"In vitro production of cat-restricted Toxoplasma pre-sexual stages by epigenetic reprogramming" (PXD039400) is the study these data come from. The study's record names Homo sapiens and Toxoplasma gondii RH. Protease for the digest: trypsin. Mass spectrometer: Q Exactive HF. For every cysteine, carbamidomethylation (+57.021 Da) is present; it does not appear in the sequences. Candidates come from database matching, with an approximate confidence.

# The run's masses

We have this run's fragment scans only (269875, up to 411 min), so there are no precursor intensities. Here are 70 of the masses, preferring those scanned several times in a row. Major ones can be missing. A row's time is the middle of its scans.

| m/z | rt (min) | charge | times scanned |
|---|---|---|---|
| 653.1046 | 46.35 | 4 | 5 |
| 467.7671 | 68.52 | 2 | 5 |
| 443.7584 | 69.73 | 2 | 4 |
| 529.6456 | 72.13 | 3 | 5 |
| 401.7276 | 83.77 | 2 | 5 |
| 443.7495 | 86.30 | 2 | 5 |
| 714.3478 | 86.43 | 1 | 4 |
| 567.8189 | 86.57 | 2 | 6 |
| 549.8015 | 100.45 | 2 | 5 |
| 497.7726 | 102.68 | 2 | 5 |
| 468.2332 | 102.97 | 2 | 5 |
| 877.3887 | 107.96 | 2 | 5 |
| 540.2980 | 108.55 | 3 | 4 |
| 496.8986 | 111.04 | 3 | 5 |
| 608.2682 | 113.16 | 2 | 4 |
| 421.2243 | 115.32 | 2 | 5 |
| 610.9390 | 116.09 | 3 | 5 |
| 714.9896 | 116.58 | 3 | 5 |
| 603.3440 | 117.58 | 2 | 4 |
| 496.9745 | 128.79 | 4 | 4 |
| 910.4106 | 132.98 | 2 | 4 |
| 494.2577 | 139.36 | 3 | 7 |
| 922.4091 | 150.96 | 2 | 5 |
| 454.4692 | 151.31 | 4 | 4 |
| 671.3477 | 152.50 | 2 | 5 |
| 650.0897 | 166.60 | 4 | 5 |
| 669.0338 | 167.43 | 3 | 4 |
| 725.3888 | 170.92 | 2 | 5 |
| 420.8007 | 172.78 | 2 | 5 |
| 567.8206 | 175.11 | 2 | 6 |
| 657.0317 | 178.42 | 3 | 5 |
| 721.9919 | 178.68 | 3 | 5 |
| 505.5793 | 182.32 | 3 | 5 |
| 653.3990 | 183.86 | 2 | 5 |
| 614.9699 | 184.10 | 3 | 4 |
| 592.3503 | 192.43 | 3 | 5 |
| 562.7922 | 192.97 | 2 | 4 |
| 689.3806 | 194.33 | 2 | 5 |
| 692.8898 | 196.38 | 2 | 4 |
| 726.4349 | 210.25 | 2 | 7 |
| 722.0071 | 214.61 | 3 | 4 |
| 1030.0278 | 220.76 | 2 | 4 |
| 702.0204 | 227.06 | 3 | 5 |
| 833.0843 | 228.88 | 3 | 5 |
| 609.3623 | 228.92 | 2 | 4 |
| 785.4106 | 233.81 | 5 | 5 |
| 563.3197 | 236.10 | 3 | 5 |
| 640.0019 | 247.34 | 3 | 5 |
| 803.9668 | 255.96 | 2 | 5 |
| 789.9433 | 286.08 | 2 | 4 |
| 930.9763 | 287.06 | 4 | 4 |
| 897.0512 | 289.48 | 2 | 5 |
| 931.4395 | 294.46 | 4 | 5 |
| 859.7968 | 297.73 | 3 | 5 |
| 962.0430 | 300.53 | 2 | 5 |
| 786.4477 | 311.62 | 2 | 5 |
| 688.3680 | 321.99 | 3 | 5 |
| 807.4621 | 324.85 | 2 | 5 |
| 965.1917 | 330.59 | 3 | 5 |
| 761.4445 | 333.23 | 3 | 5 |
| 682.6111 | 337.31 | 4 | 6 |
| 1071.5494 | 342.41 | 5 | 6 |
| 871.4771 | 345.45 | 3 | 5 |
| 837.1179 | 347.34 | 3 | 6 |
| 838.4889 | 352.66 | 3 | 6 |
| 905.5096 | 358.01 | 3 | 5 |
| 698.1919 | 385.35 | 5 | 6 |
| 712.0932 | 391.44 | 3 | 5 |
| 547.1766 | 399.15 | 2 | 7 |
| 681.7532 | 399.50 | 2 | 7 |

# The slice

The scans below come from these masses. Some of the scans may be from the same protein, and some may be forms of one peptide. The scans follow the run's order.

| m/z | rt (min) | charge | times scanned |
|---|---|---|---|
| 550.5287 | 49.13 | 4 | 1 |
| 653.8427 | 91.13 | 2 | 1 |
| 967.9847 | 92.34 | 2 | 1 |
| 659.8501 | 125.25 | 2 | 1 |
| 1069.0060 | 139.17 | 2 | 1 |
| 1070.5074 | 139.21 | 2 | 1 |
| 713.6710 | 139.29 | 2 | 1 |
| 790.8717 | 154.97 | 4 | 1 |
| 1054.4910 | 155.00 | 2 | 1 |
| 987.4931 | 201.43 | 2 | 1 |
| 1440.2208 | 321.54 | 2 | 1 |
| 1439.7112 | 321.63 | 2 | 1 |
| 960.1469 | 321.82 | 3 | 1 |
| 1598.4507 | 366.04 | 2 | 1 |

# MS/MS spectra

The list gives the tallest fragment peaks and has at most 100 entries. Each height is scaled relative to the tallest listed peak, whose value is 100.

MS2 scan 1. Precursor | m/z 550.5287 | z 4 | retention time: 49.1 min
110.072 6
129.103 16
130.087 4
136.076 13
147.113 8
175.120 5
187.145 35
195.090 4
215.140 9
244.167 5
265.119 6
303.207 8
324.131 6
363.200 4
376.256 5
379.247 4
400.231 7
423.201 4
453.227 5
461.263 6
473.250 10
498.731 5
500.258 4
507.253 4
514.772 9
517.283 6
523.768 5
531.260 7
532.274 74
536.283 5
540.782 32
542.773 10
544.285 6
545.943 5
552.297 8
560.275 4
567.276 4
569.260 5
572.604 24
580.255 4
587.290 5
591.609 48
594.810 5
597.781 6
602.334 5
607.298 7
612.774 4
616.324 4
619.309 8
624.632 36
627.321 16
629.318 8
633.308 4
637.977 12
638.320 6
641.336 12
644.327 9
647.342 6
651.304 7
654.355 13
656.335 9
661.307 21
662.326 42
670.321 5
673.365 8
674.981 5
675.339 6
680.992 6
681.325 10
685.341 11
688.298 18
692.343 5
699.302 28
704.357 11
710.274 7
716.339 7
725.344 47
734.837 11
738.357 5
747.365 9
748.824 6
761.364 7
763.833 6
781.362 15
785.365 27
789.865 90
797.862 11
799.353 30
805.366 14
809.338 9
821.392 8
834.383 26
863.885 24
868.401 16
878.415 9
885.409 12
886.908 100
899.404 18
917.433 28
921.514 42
Fragment matches:
147.11,y1
376.26,y3
532.27,y9^2
725.34,y13^2
789.87,y14^2
572.60,y15^3
886.91,y16^2
591.61,y16^3
624.63,y17^3
662.33,y18^3
215.14,b2
129.10,y1-H2O
130.09,y1-NH3
716.34,y13-H2O^2
781.36,y14-NH3^2
187.15,a2
195.09,internal GH
324.13,internal GHE
423.20,internal VGHE
110.07,imm(H)
Leading candidate: TLLVGHEAEADSRDEAETKK
Match probability: 90%
From: Calnexin, putative (BN1205_094400, B6KAA0, Toxoplasma gondii)

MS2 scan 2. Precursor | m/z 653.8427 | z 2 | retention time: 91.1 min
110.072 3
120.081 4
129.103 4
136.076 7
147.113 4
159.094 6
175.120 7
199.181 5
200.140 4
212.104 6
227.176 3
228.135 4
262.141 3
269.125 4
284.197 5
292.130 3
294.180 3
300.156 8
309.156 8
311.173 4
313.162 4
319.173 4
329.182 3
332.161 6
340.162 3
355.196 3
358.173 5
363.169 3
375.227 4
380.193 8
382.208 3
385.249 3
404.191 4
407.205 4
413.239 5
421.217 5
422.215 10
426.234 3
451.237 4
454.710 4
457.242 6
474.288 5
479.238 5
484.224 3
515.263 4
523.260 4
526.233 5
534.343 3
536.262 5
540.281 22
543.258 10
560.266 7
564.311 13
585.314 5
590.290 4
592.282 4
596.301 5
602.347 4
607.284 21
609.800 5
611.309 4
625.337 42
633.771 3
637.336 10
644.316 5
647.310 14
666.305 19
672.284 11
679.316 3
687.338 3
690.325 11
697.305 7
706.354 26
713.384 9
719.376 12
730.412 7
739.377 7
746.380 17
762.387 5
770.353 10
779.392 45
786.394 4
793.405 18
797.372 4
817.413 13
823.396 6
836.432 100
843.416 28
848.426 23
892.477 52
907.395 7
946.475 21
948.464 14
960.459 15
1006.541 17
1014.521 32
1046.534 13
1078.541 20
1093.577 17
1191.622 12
Fragment matches:
147.11,y1
294.18,y2
457.24,y3
625.34,y5
739.38,y6
836.43,y7
1006.54,y9
1093.58,y10
358.17,b5
779.39,b9
129.10,y1-H2O
340.16,b5-H2O
762.39,b9-NH3
309.16,internal PNP
329.18,internal ASGI
332.16,internal PAY
355.20,internal SGIP
380.19,internal PNPA
382.21,internal GIPN
543.26,internal PNPAY
690.33,internal PNPAYF
120.08,imm(F)
136.08,imm(Y)
Leading candidate: AAASGIPNPAYFK
Match probability: 99%
From: Calnexin, putative (BN1205_094400, B6KAA0, Toxoplasma gondii)

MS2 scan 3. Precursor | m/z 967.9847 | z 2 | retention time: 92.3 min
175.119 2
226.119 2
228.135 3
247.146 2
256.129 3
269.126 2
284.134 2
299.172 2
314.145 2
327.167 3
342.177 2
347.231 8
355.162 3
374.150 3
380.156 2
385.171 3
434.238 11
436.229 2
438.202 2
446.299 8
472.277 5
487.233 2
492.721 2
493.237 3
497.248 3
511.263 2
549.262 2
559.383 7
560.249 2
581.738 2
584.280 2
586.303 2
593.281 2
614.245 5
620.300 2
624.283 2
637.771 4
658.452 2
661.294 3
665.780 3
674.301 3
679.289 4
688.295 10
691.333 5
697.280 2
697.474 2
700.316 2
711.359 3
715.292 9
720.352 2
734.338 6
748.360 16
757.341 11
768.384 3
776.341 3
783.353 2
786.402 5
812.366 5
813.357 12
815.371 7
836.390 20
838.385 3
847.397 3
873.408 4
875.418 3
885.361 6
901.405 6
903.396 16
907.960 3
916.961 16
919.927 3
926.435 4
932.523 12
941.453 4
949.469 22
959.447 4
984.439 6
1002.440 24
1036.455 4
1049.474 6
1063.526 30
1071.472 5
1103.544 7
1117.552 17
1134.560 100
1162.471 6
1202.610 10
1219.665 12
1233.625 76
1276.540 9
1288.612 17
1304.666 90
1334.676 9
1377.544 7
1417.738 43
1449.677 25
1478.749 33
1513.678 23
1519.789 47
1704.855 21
Fragment matches:
347.23,y3
446.30,y4
559.38,y5
658.45,y6
932.52,y8
1219.67,y11
1478.75,y14
916.96,y18^2
256.13,b3
327.17,b4
715.29,b8
1002.44,b11
1162.47,b12
907.96,y18-H2O^2
438.20,b5-H2O
697.28,b8-H2O
885.36,b10-H2O
984.44,b11-H2O
228.14,a3
299.17,a4
Leading candidate: TPGAEGSDTSVCNVIVTVK as its M+1 isotope
Match probability: 99%
From: SAG-related sequence SRS15B (BN1205_011404, V5B1T6, Toxoplasma gondii)

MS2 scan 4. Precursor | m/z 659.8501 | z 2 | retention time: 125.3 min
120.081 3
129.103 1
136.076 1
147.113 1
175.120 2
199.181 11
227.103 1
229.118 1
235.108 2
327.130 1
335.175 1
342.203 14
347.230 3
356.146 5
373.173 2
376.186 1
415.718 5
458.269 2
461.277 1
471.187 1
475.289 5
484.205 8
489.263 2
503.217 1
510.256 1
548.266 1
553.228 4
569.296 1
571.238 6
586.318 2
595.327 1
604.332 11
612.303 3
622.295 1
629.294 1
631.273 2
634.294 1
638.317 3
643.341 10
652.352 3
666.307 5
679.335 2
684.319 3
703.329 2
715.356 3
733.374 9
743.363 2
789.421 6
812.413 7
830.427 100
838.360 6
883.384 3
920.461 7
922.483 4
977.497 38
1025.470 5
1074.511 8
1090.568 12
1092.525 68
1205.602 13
Fragment matches:
147.11,y1
347.23,y3
475.29,y4
604.33,y5
733.37,y6
830.43,y7
415.72,y7^2
977.50,y8
1092.53,y9
1205.60,y10
342.20,b3
129.10,y1-H2O
812.41,y7-H2O
1074.51,y9-H2O
199.18,a2
227.10,internal PE
229.12,internal LD
356.15,internal PEE
376.19,internal LDF
484.21,internal PEEQ
503.22,internal FPEE
571.24,internal PEEQS
684.32,internal PEEQSL
120.08,imm(F)
Leading candidate: LLDFPEEQSLK
Match probability: 99%
From: Calnexin, putative (BN1205_094400, B6KAA0, Toxoplasma gondii)

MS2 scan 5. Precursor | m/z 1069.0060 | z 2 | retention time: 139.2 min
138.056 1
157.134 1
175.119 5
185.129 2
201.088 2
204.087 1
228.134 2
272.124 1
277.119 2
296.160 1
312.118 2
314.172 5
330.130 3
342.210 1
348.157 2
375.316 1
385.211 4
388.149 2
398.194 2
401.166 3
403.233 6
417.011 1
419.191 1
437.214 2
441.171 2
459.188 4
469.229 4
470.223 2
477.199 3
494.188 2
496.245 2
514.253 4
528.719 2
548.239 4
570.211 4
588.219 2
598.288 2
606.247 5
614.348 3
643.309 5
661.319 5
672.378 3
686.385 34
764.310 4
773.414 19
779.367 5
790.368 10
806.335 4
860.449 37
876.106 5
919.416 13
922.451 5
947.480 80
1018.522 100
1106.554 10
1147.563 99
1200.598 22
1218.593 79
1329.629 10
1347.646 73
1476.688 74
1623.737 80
Fragment matches:
175.12,y1
403.23,y3
686.39,y6
773.41,y7
860.45,y8
947.48,y9
1018.52,y10
1147.56,y11
1218.59,y12
1347.65,y13
1476.69,y14
1623.74,y15
185.13,b2
314.17,b3
385.21,b4
514.25,b5
661.32,b6
790.37,b7
919.42,b8
1200.60,y12-H2O
1329.63,y13-H2O
296.16,b3-H2O
496.25,b5-H2O
643.31,b6-H2O
157.13,a2
201.09,internal EA
272.12,internal AEA
277.12,internal EF
312.12,internal EAE-H2O
330.13,internal EAE
348.16,internal AEF
401.17,internal EAEA
477.20,internal EAEF
Leading candidate: ALEAEFEEAEASSSPSVLDR
Match probability: 99%
From: a variant or close relative of Calnexin, putative (BN1205_094400, B6KAA0, Toxoplasma gondii)

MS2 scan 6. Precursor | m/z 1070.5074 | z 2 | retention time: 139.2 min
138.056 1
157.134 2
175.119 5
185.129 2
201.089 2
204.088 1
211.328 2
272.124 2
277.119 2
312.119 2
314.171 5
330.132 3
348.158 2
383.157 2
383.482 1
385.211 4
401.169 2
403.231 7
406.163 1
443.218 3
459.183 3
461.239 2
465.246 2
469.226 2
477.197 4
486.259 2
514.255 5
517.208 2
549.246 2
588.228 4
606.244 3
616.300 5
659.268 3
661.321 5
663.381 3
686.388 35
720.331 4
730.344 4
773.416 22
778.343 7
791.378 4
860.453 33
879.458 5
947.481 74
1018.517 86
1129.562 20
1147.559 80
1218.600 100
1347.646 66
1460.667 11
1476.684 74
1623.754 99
Fragment matches:
175.12,y1
403.23,y3
686.39,y6
773.42,y7
860.45,y8
947.48,y9
1018.52,y10
1147.56,y11
1218.60,y12
1347.65,y13
1476.68,y14
1623.75,y15
185.13,b2
314.17,b3
385.21,b4
514.26,b5
661.32,b6
157.13,a2
486.26,a5
201.09,internal EA
272.12,internal AEA
277.12,internal EF
312.12,internal EAE-H2O
330.13,internal EAE
348.16,internal AEF
401.17,internal EAEA
406.16,internal EFE
443.22,internal LEAE
477.20,internal EAEF
Leading candidate: ALEAEFEEAEASSSPSVLDR as its M+3 isotope
Match probability: 99%
From: a variant or close relative of Calnexin, putative (BN1205_094400, B6KAA0, Toxoplasma gondii)

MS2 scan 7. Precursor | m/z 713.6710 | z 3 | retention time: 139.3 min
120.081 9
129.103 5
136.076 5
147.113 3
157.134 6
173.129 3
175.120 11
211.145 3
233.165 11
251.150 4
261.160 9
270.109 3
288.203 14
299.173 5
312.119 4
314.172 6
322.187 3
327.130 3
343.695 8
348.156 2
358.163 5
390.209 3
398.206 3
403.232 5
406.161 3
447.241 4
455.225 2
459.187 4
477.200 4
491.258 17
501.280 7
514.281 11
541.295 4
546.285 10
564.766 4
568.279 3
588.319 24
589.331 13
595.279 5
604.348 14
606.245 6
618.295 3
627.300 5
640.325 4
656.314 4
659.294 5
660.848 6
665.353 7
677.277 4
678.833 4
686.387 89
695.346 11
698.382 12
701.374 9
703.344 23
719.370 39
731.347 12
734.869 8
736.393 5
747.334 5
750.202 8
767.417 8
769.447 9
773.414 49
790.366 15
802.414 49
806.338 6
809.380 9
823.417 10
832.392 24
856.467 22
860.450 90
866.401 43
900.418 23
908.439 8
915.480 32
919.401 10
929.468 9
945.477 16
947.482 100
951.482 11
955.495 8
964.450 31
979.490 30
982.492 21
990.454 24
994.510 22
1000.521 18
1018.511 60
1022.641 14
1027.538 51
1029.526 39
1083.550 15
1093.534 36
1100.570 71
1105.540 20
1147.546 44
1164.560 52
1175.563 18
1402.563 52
Fragment matches:
175.12,y1
403.23,y3
589.33,y5
686.39,y6
343.70,y6^2
773.41,y7
860.45,y8
947.48,y9
1018.51,y10
1147.55,y11
314.17,b3
790.37,b7
919.40,b8
990.45,b9
929.47,y9-H2O
1000.52,y10-H2O
157.13,a2
348.16,internal AEF
406.16,internal EFE
477.20,internal EAEF
120.08,imm(F)
Leading candidate: ALEAEFEEAEASSSPSVLDR as its M+2 isotope
Match probability: 98%
From: a variant or close relative of Calnexin, putative (BN1205_094400, B6KAA0, Toxoplasma gondii)

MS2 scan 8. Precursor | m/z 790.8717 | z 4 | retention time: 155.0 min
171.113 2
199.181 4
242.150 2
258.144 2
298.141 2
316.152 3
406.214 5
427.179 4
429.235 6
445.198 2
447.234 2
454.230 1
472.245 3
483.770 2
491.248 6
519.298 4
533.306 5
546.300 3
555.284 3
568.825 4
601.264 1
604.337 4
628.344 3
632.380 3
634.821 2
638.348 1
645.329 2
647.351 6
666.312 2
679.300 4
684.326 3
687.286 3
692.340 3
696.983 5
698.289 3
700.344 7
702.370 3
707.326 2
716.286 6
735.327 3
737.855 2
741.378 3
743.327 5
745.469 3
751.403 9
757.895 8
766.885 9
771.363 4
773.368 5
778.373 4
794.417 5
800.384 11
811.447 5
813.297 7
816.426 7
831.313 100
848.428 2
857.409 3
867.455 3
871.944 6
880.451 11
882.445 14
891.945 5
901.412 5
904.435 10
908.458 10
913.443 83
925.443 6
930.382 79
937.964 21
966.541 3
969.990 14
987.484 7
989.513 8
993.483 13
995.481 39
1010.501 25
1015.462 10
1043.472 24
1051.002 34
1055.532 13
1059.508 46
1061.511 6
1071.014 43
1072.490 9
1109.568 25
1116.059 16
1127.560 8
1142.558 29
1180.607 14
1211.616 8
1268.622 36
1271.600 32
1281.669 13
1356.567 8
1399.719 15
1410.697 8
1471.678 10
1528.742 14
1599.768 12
Fragment matches:
406.21,y3
519.30,y4
632.38,y5
745.47,y6
702.37,y11^2
766.89,y12^2
816.43,y13^2
880.45,y14^2
937.96,y15^2
995.48,y16^2
1059.51,y17^2
1116.06,y18^2
601.26,b5
716.29,b6
831.31,b7
930.38,b8
1043.47,b9
258.14,y2-NH3
871.94,y14-NH3^2
1051.00,y17-NH3^2
1271.60,y21-H2O^2
813.30,b7-H2O
242.15,internal IQ
Leading candidate: ERGEEDDVIQDDQVEEREEDLLLMQK
Match probability: 99%
From: Calnexin, putative (BN1205_094400, B6KAA0, Toxoplasma gondii)
Apparently also in the isolation window: VAETAVQMFITQDK [z=2] - b2 171.11, b5 472.25, y4 491.25, y5 604.34, y6 751.40, y7 882.45, y8 1010.50, y9 1109.57, y10 1180.61, y12 1410.70

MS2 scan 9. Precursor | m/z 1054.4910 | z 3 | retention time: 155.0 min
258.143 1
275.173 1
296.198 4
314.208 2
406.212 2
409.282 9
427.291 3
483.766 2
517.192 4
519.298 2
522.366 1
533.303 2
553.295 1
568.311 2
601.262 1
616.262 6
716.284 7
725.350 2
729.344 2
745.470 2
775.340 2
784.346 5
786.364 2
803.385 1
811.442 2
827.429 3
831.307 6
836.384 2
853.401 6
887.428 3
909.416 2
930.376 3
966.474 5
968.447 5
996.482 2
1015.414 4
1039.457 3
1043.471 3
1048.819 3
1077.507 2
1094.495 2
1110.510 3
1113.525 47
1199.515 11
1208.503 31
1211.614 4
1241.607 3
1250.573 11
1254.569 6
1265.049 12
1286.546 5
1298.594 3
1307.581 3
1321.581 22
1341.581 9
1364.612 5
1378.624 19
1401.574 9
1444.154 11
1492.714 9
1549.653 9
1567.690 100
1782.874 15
Fragment matches:
275.17,y2
406.21,y3
519.30,y4
745.47,y6
601.26,b5
716.28,b6
831.31,b7
930.38,b8
1043.47,b9
1286.55,b11
1401.57,b12
1208.50,b20^2
1265.05,b21^2
1321.58,b22^2
258.14,y2-NH3
1199.52,b20-H2O^2
Leading candidate: ERGEEDDVIQDDQVEEREEDLLLMQK as its M+1 isotope
Match probability: 90%
From: Calnexin, putative (BN1205_094400, B6KAA0, Toxoplasma gondii)

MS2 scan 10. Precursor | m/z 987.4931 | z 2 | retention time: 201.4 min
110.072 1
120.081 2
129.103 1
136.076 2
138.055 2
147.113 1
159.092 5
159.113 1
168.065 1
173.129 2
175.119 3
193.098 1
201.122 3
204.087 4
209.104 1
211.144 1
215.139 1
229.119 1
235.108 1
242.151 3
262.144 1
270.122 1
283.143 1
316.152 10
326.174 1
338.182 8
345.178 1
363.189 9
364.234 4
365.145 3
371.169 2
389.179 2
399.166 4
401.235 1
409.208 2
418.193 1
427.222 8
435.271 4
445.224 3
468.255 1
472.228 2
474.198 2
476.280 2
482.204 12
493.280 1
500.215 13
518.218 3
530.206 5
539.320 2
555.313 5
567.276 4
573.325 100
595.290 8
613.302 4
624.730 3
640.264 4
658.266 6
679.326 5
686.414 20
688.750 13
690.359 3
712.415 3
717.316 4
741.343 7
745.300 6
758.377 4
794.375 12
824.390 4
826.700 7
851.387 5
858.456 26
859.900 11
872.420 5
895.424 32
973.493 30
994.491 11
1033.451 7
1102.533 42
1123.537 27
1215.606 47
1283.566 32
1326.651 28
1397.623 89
Fragment matches:
147.11,y1
262.14,y2
363.19,y3
476.28,y4
573.33,y5
686.41,y6
858.46,y8
973.49,y9
1102.53,y10
1215.61,y11
518.22,b4
129.10,y1-H2O
345.18,y3-H2O
555.31,y5-H2O
1326.65,y12-NH3
399.17,b3-H2O
500.22,b4-H2O
613.30,b5-H2O
741.34,b6-H2O
389.18,a3
211.14,internal IP
215.14,internal TL
229.12,internal DI
242.15,internal LQ
326.17,internal DIP
427.22,internal PLTD
159.09,imm(W)
Leading candidate: ETWTLQLEDGDIPLTDK
Match probability: 99%
From: SAG-related sequence SRS15B (BN1205_011404, V5B1T6, Toxoplasma gondii)

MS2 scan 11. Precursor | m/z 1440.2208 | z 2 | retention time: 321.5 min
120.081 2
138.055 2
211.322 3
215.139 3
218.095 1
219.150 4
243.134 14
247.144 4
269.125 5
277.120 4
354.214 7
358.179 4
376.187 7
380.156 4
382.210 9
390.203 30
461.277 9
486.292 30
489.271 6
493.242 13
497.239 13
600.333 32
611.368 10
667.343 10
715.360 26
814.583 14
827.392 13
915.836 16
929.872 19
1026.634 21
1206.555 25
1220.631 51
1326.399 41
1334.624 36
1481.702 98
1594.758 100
Fragment matches:
486.29,y4
600.33,y5
1206.56,y10
1334.62,y11
1481.70,y12
1594.76,y13
243.13,b2
390.20,b3
489.27,b4
715.36,b6
215.14,a2
461.28,a4
219.15,internal FV-CO
247.14,internal FV
269.13,internal PGN
277.12,internal EF
376.19,internal EFV
382.21,internal PGNI
120.08,imm(F)
Leading candidate: LEFVEPGNIDGILFQDTFQDNPLEK as its M+1 isotope
Match probability: 90%
From: Calnexin, putative (BN1205_094400, B6KAA0, Toxoplasma gondii)

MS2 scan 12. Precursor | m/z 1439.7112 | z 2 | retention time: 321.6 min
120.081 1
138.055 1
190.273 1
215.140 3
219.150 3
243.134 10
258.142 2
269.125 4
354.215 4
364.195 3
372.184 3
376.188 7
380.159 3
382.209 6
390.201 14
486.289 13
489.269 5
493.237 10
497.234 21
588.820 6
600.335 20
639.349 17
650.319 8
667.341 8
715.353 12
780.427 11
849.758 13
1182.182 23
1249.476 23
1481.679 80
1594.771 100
Fragment matches:
486.29,y4
600.34,y5
1481.68,y12
1594.77,y13
243.13,b2
390.20,b3
489.27,b4
715.35,b6
258.14,y2-H2O
215.14,a2
269.13,internal PGN
376.19,internal EFV
382.21,internal PGNI
497.23,internal PGNID
120.08,imm(F)
Leading candidate: LEFVEPGNIDGILFQDTFQDNPLEK
Match probability: 90%
From: Calnexin, putative (BN1205_094400, B6KAA0, Toxoplasma gondii)

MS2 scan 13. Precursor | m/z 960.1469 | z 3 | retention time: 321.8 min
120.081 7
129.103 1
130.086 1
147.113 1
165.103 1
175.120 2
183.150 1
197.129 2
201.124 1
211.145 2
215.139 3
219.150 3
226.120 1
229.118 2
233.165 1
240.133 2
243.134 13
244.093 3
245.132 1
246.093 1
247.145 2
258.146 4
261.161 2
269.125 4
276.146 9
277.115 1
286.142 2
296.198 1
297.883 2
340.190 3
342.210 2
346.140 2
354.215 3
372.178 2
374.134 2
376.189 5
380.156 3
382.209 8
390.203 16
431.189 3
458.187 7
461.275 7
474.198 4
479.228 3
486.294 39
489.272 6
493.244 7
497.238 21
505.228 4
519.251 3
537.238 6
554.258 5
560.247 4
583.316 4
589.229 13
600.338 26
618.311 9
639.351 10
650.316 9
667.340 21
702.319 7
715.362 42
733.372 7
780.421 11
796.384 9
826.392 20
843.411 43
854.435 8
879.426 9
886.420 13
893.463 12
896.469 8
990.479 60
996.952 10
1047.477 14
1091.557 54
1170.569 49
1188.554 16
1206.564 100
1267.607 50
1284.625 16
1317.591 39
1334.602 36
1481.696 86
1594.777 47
The same neutral mass as scan 12, in a different charge state and at about the same time. Shared peaks include that scan's b2, b3, b4, b6, y4, y5, y12 and y13.
Fragment matches:
147.11,y1
486.29,y4
600.34,y5
843.41,y7
990.48,y8
1091.56,y9
1206.56,y10
1334.60,y11
1481.70,y12
1594.78,y13
854.44,y14^2
243.13,b2
390.20,b3
489.27,b4
618.31,b5
715.36,b6
886.42,b8
1284.63,b12
129.10,y1-H2O
130.09,y1-NH3
258.15,y2-H2O
583.32,y5-NH3
826.39,y7-NH3
1188.55,y10-H2O
1317.59,y11-NH3
1267.61,b12-NH3
215.14,a2
461.28,a4
183.15,internal PL-CO
201.12,internal VE-CO
211.15,internal PL
219.15,internal FV-CO
229.12,internal VE
233.17,internal LF-CO
244.09,internal QD
247.15,internal FV
261.16,internal LF
269.13,internal PGN
286.14,internal IDG
340.19,internal PLE
376.19,internal EFV
382.21,internal PGNI
497.24,internal PGNID
505.23,internal EFVE
554.26,internal PGNIDG
120.08,imm(F)
Leading candidate: LEFVEPGNIDGILFQDTFQDNPLEK
Match probability: 99%
From: Calnexin, putative (BN1205_094400, B6KAA0, Toxoplasma gondii)

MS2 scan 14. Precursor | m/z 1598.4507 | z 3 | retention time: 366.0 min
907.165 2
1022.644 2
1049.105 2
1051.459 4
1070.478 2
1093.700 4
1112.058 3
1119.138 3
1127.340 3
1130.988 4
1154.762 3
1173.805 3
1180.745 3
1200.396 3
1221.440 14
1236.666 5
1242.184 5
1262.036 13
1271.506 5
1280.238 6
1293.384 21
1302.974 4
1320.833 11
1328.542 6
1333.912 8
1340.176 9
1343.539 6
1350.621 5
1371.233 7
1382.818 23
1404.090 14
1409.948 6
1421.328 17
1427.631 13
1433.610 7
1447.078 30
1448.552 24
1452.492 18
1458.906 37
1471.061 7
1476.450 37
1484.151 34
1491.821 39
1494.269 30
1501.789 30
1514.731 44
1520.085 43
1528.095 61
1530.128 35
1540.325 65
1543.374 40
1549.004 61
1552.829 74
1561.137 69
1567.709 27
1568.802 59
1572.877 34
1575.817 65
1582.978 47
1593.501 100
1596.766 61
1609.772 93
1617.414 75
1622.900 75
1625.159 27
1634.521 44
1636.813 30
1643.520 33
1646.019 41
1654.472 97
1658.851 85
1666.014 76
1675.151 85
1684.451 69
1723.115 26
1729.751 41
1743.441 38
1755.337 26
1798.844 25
Fragment matches:
1658.85,y13
1514.73,y25^2
Leading candidate: FN[Deamidated]HLTDYLVMFGPDICGDSNVVHFILKVYNPVTKEWTEHR as its M+1 isotope
Match probability: 20%
Not ruled out: FNHLTDYLVMFGPDICGDSN[Deamidated]VVHFILKVYNPVTKEWTEHR as its M+1 isotope, probability 15%; FNHLTDYLVMFGPDICGDSNVVHFILKVYNPVTKEWTEHR as its M+2 isotope, probability 10%; FNHLTDYLVMFGPDICGDSNVVHFILKVYN[Deamidated]PVTKEWTEHR as its M+1 isotope, probability 5%
The extra dalton could be deamidation or an isotope peak.
From: Calnexin, putative (BN1205_094400, B6KAA0, Toxoplasma gondii), if the peptide is right

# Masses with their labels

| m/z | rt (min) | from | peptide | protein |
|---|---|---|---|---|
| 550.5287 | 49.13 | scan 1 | TLLVGHEAEADSRDEAETKK | Calnexin, putative (B6KAA0) |
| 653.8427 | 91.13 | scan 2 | AAASGIPNPAYFK | Calnexin, putative (B6KAA0) |
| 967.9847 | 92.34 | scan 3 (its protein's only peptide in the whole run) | TPGAEGSDTSVCNVIVTVK as its M+1 isotope | SAG-related sequence SRS15B (V5B1T6) (rests on one peptide) |
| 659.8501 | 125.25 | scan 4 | LLDFPEEQSLK | Calnexin, putative (B6KAA0) |
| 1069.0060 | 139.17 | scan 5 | ALEAEFEEAEASSSPSVLDR | a variant or close relative of Calnexin, putative (B6KAA0) |
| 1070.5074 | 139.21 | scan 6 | ALEAEFEEAEASSSPSVLDR as its M+3 isotope | a variant or close relative of Calnexin, putative (B6KAA0) |
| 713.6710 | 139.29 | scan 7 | ALEAEFEEAEASSSPSVLDR as its M+2 isotope | a variant or close relative of Calnexin, putative (B6KAA0) |
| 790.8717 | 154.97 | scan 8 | ERGEEDDVIQDDQVEEREEDLLLMQK | Calnexin, putative (B6KAA0) |
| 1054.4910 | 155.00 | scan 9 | ERGEEDDVIQDDQVEEREEDLLLMQK as its M+1 isotope | Calnexin, putative (B6KAA0) |
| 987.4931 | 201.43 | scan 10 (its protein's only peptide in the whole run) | ETWTLQLEDGDIPLTDK | SAG-related sequence SRS15B (V5B1T6) (rests on one peptide) |
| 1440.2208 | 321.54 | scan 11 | LEFVEPGNIDGILFQDTFQDNPLEK as its M+1 isotope | Calnexin, putative (B6KAA0) |
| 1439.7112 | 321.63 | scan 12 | LEFVEPGNIDGILFQDTFQDNPLEK | Calnexin, putative (B6KAA0) |
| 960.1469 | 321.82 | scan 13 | LEFVEPGNIDGILFQDTFQDNPLEK | Calnexin, putative (B6KAA0) |
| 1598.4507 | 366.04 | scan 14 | FN[Deamidated]HLTDYLVMFGPDICGDSNVVHFILKVYNPVTKEWTEHR as its M+1 isotope (only a guess) | Calnexin, putative (B6KAA0), if the peptide is right |

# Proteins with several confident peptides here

- Scans 1, 2, 4, 5, 6, 7, 8, 9, 11, 12 and 13: 6 peptides of Calnexin, putative (BN1205_094400, B6KAA0, Toxoplasma gondii) or of its close relatives. Scan 14 may belong here too.
- Scans 3 and 10: 2 peptides of SAG-related sequence SRS15B (BN1205_011404, V5B1T6, Toxoplasma gondii). These scans cover residues 168-184 and 341-359 of its 388 residues.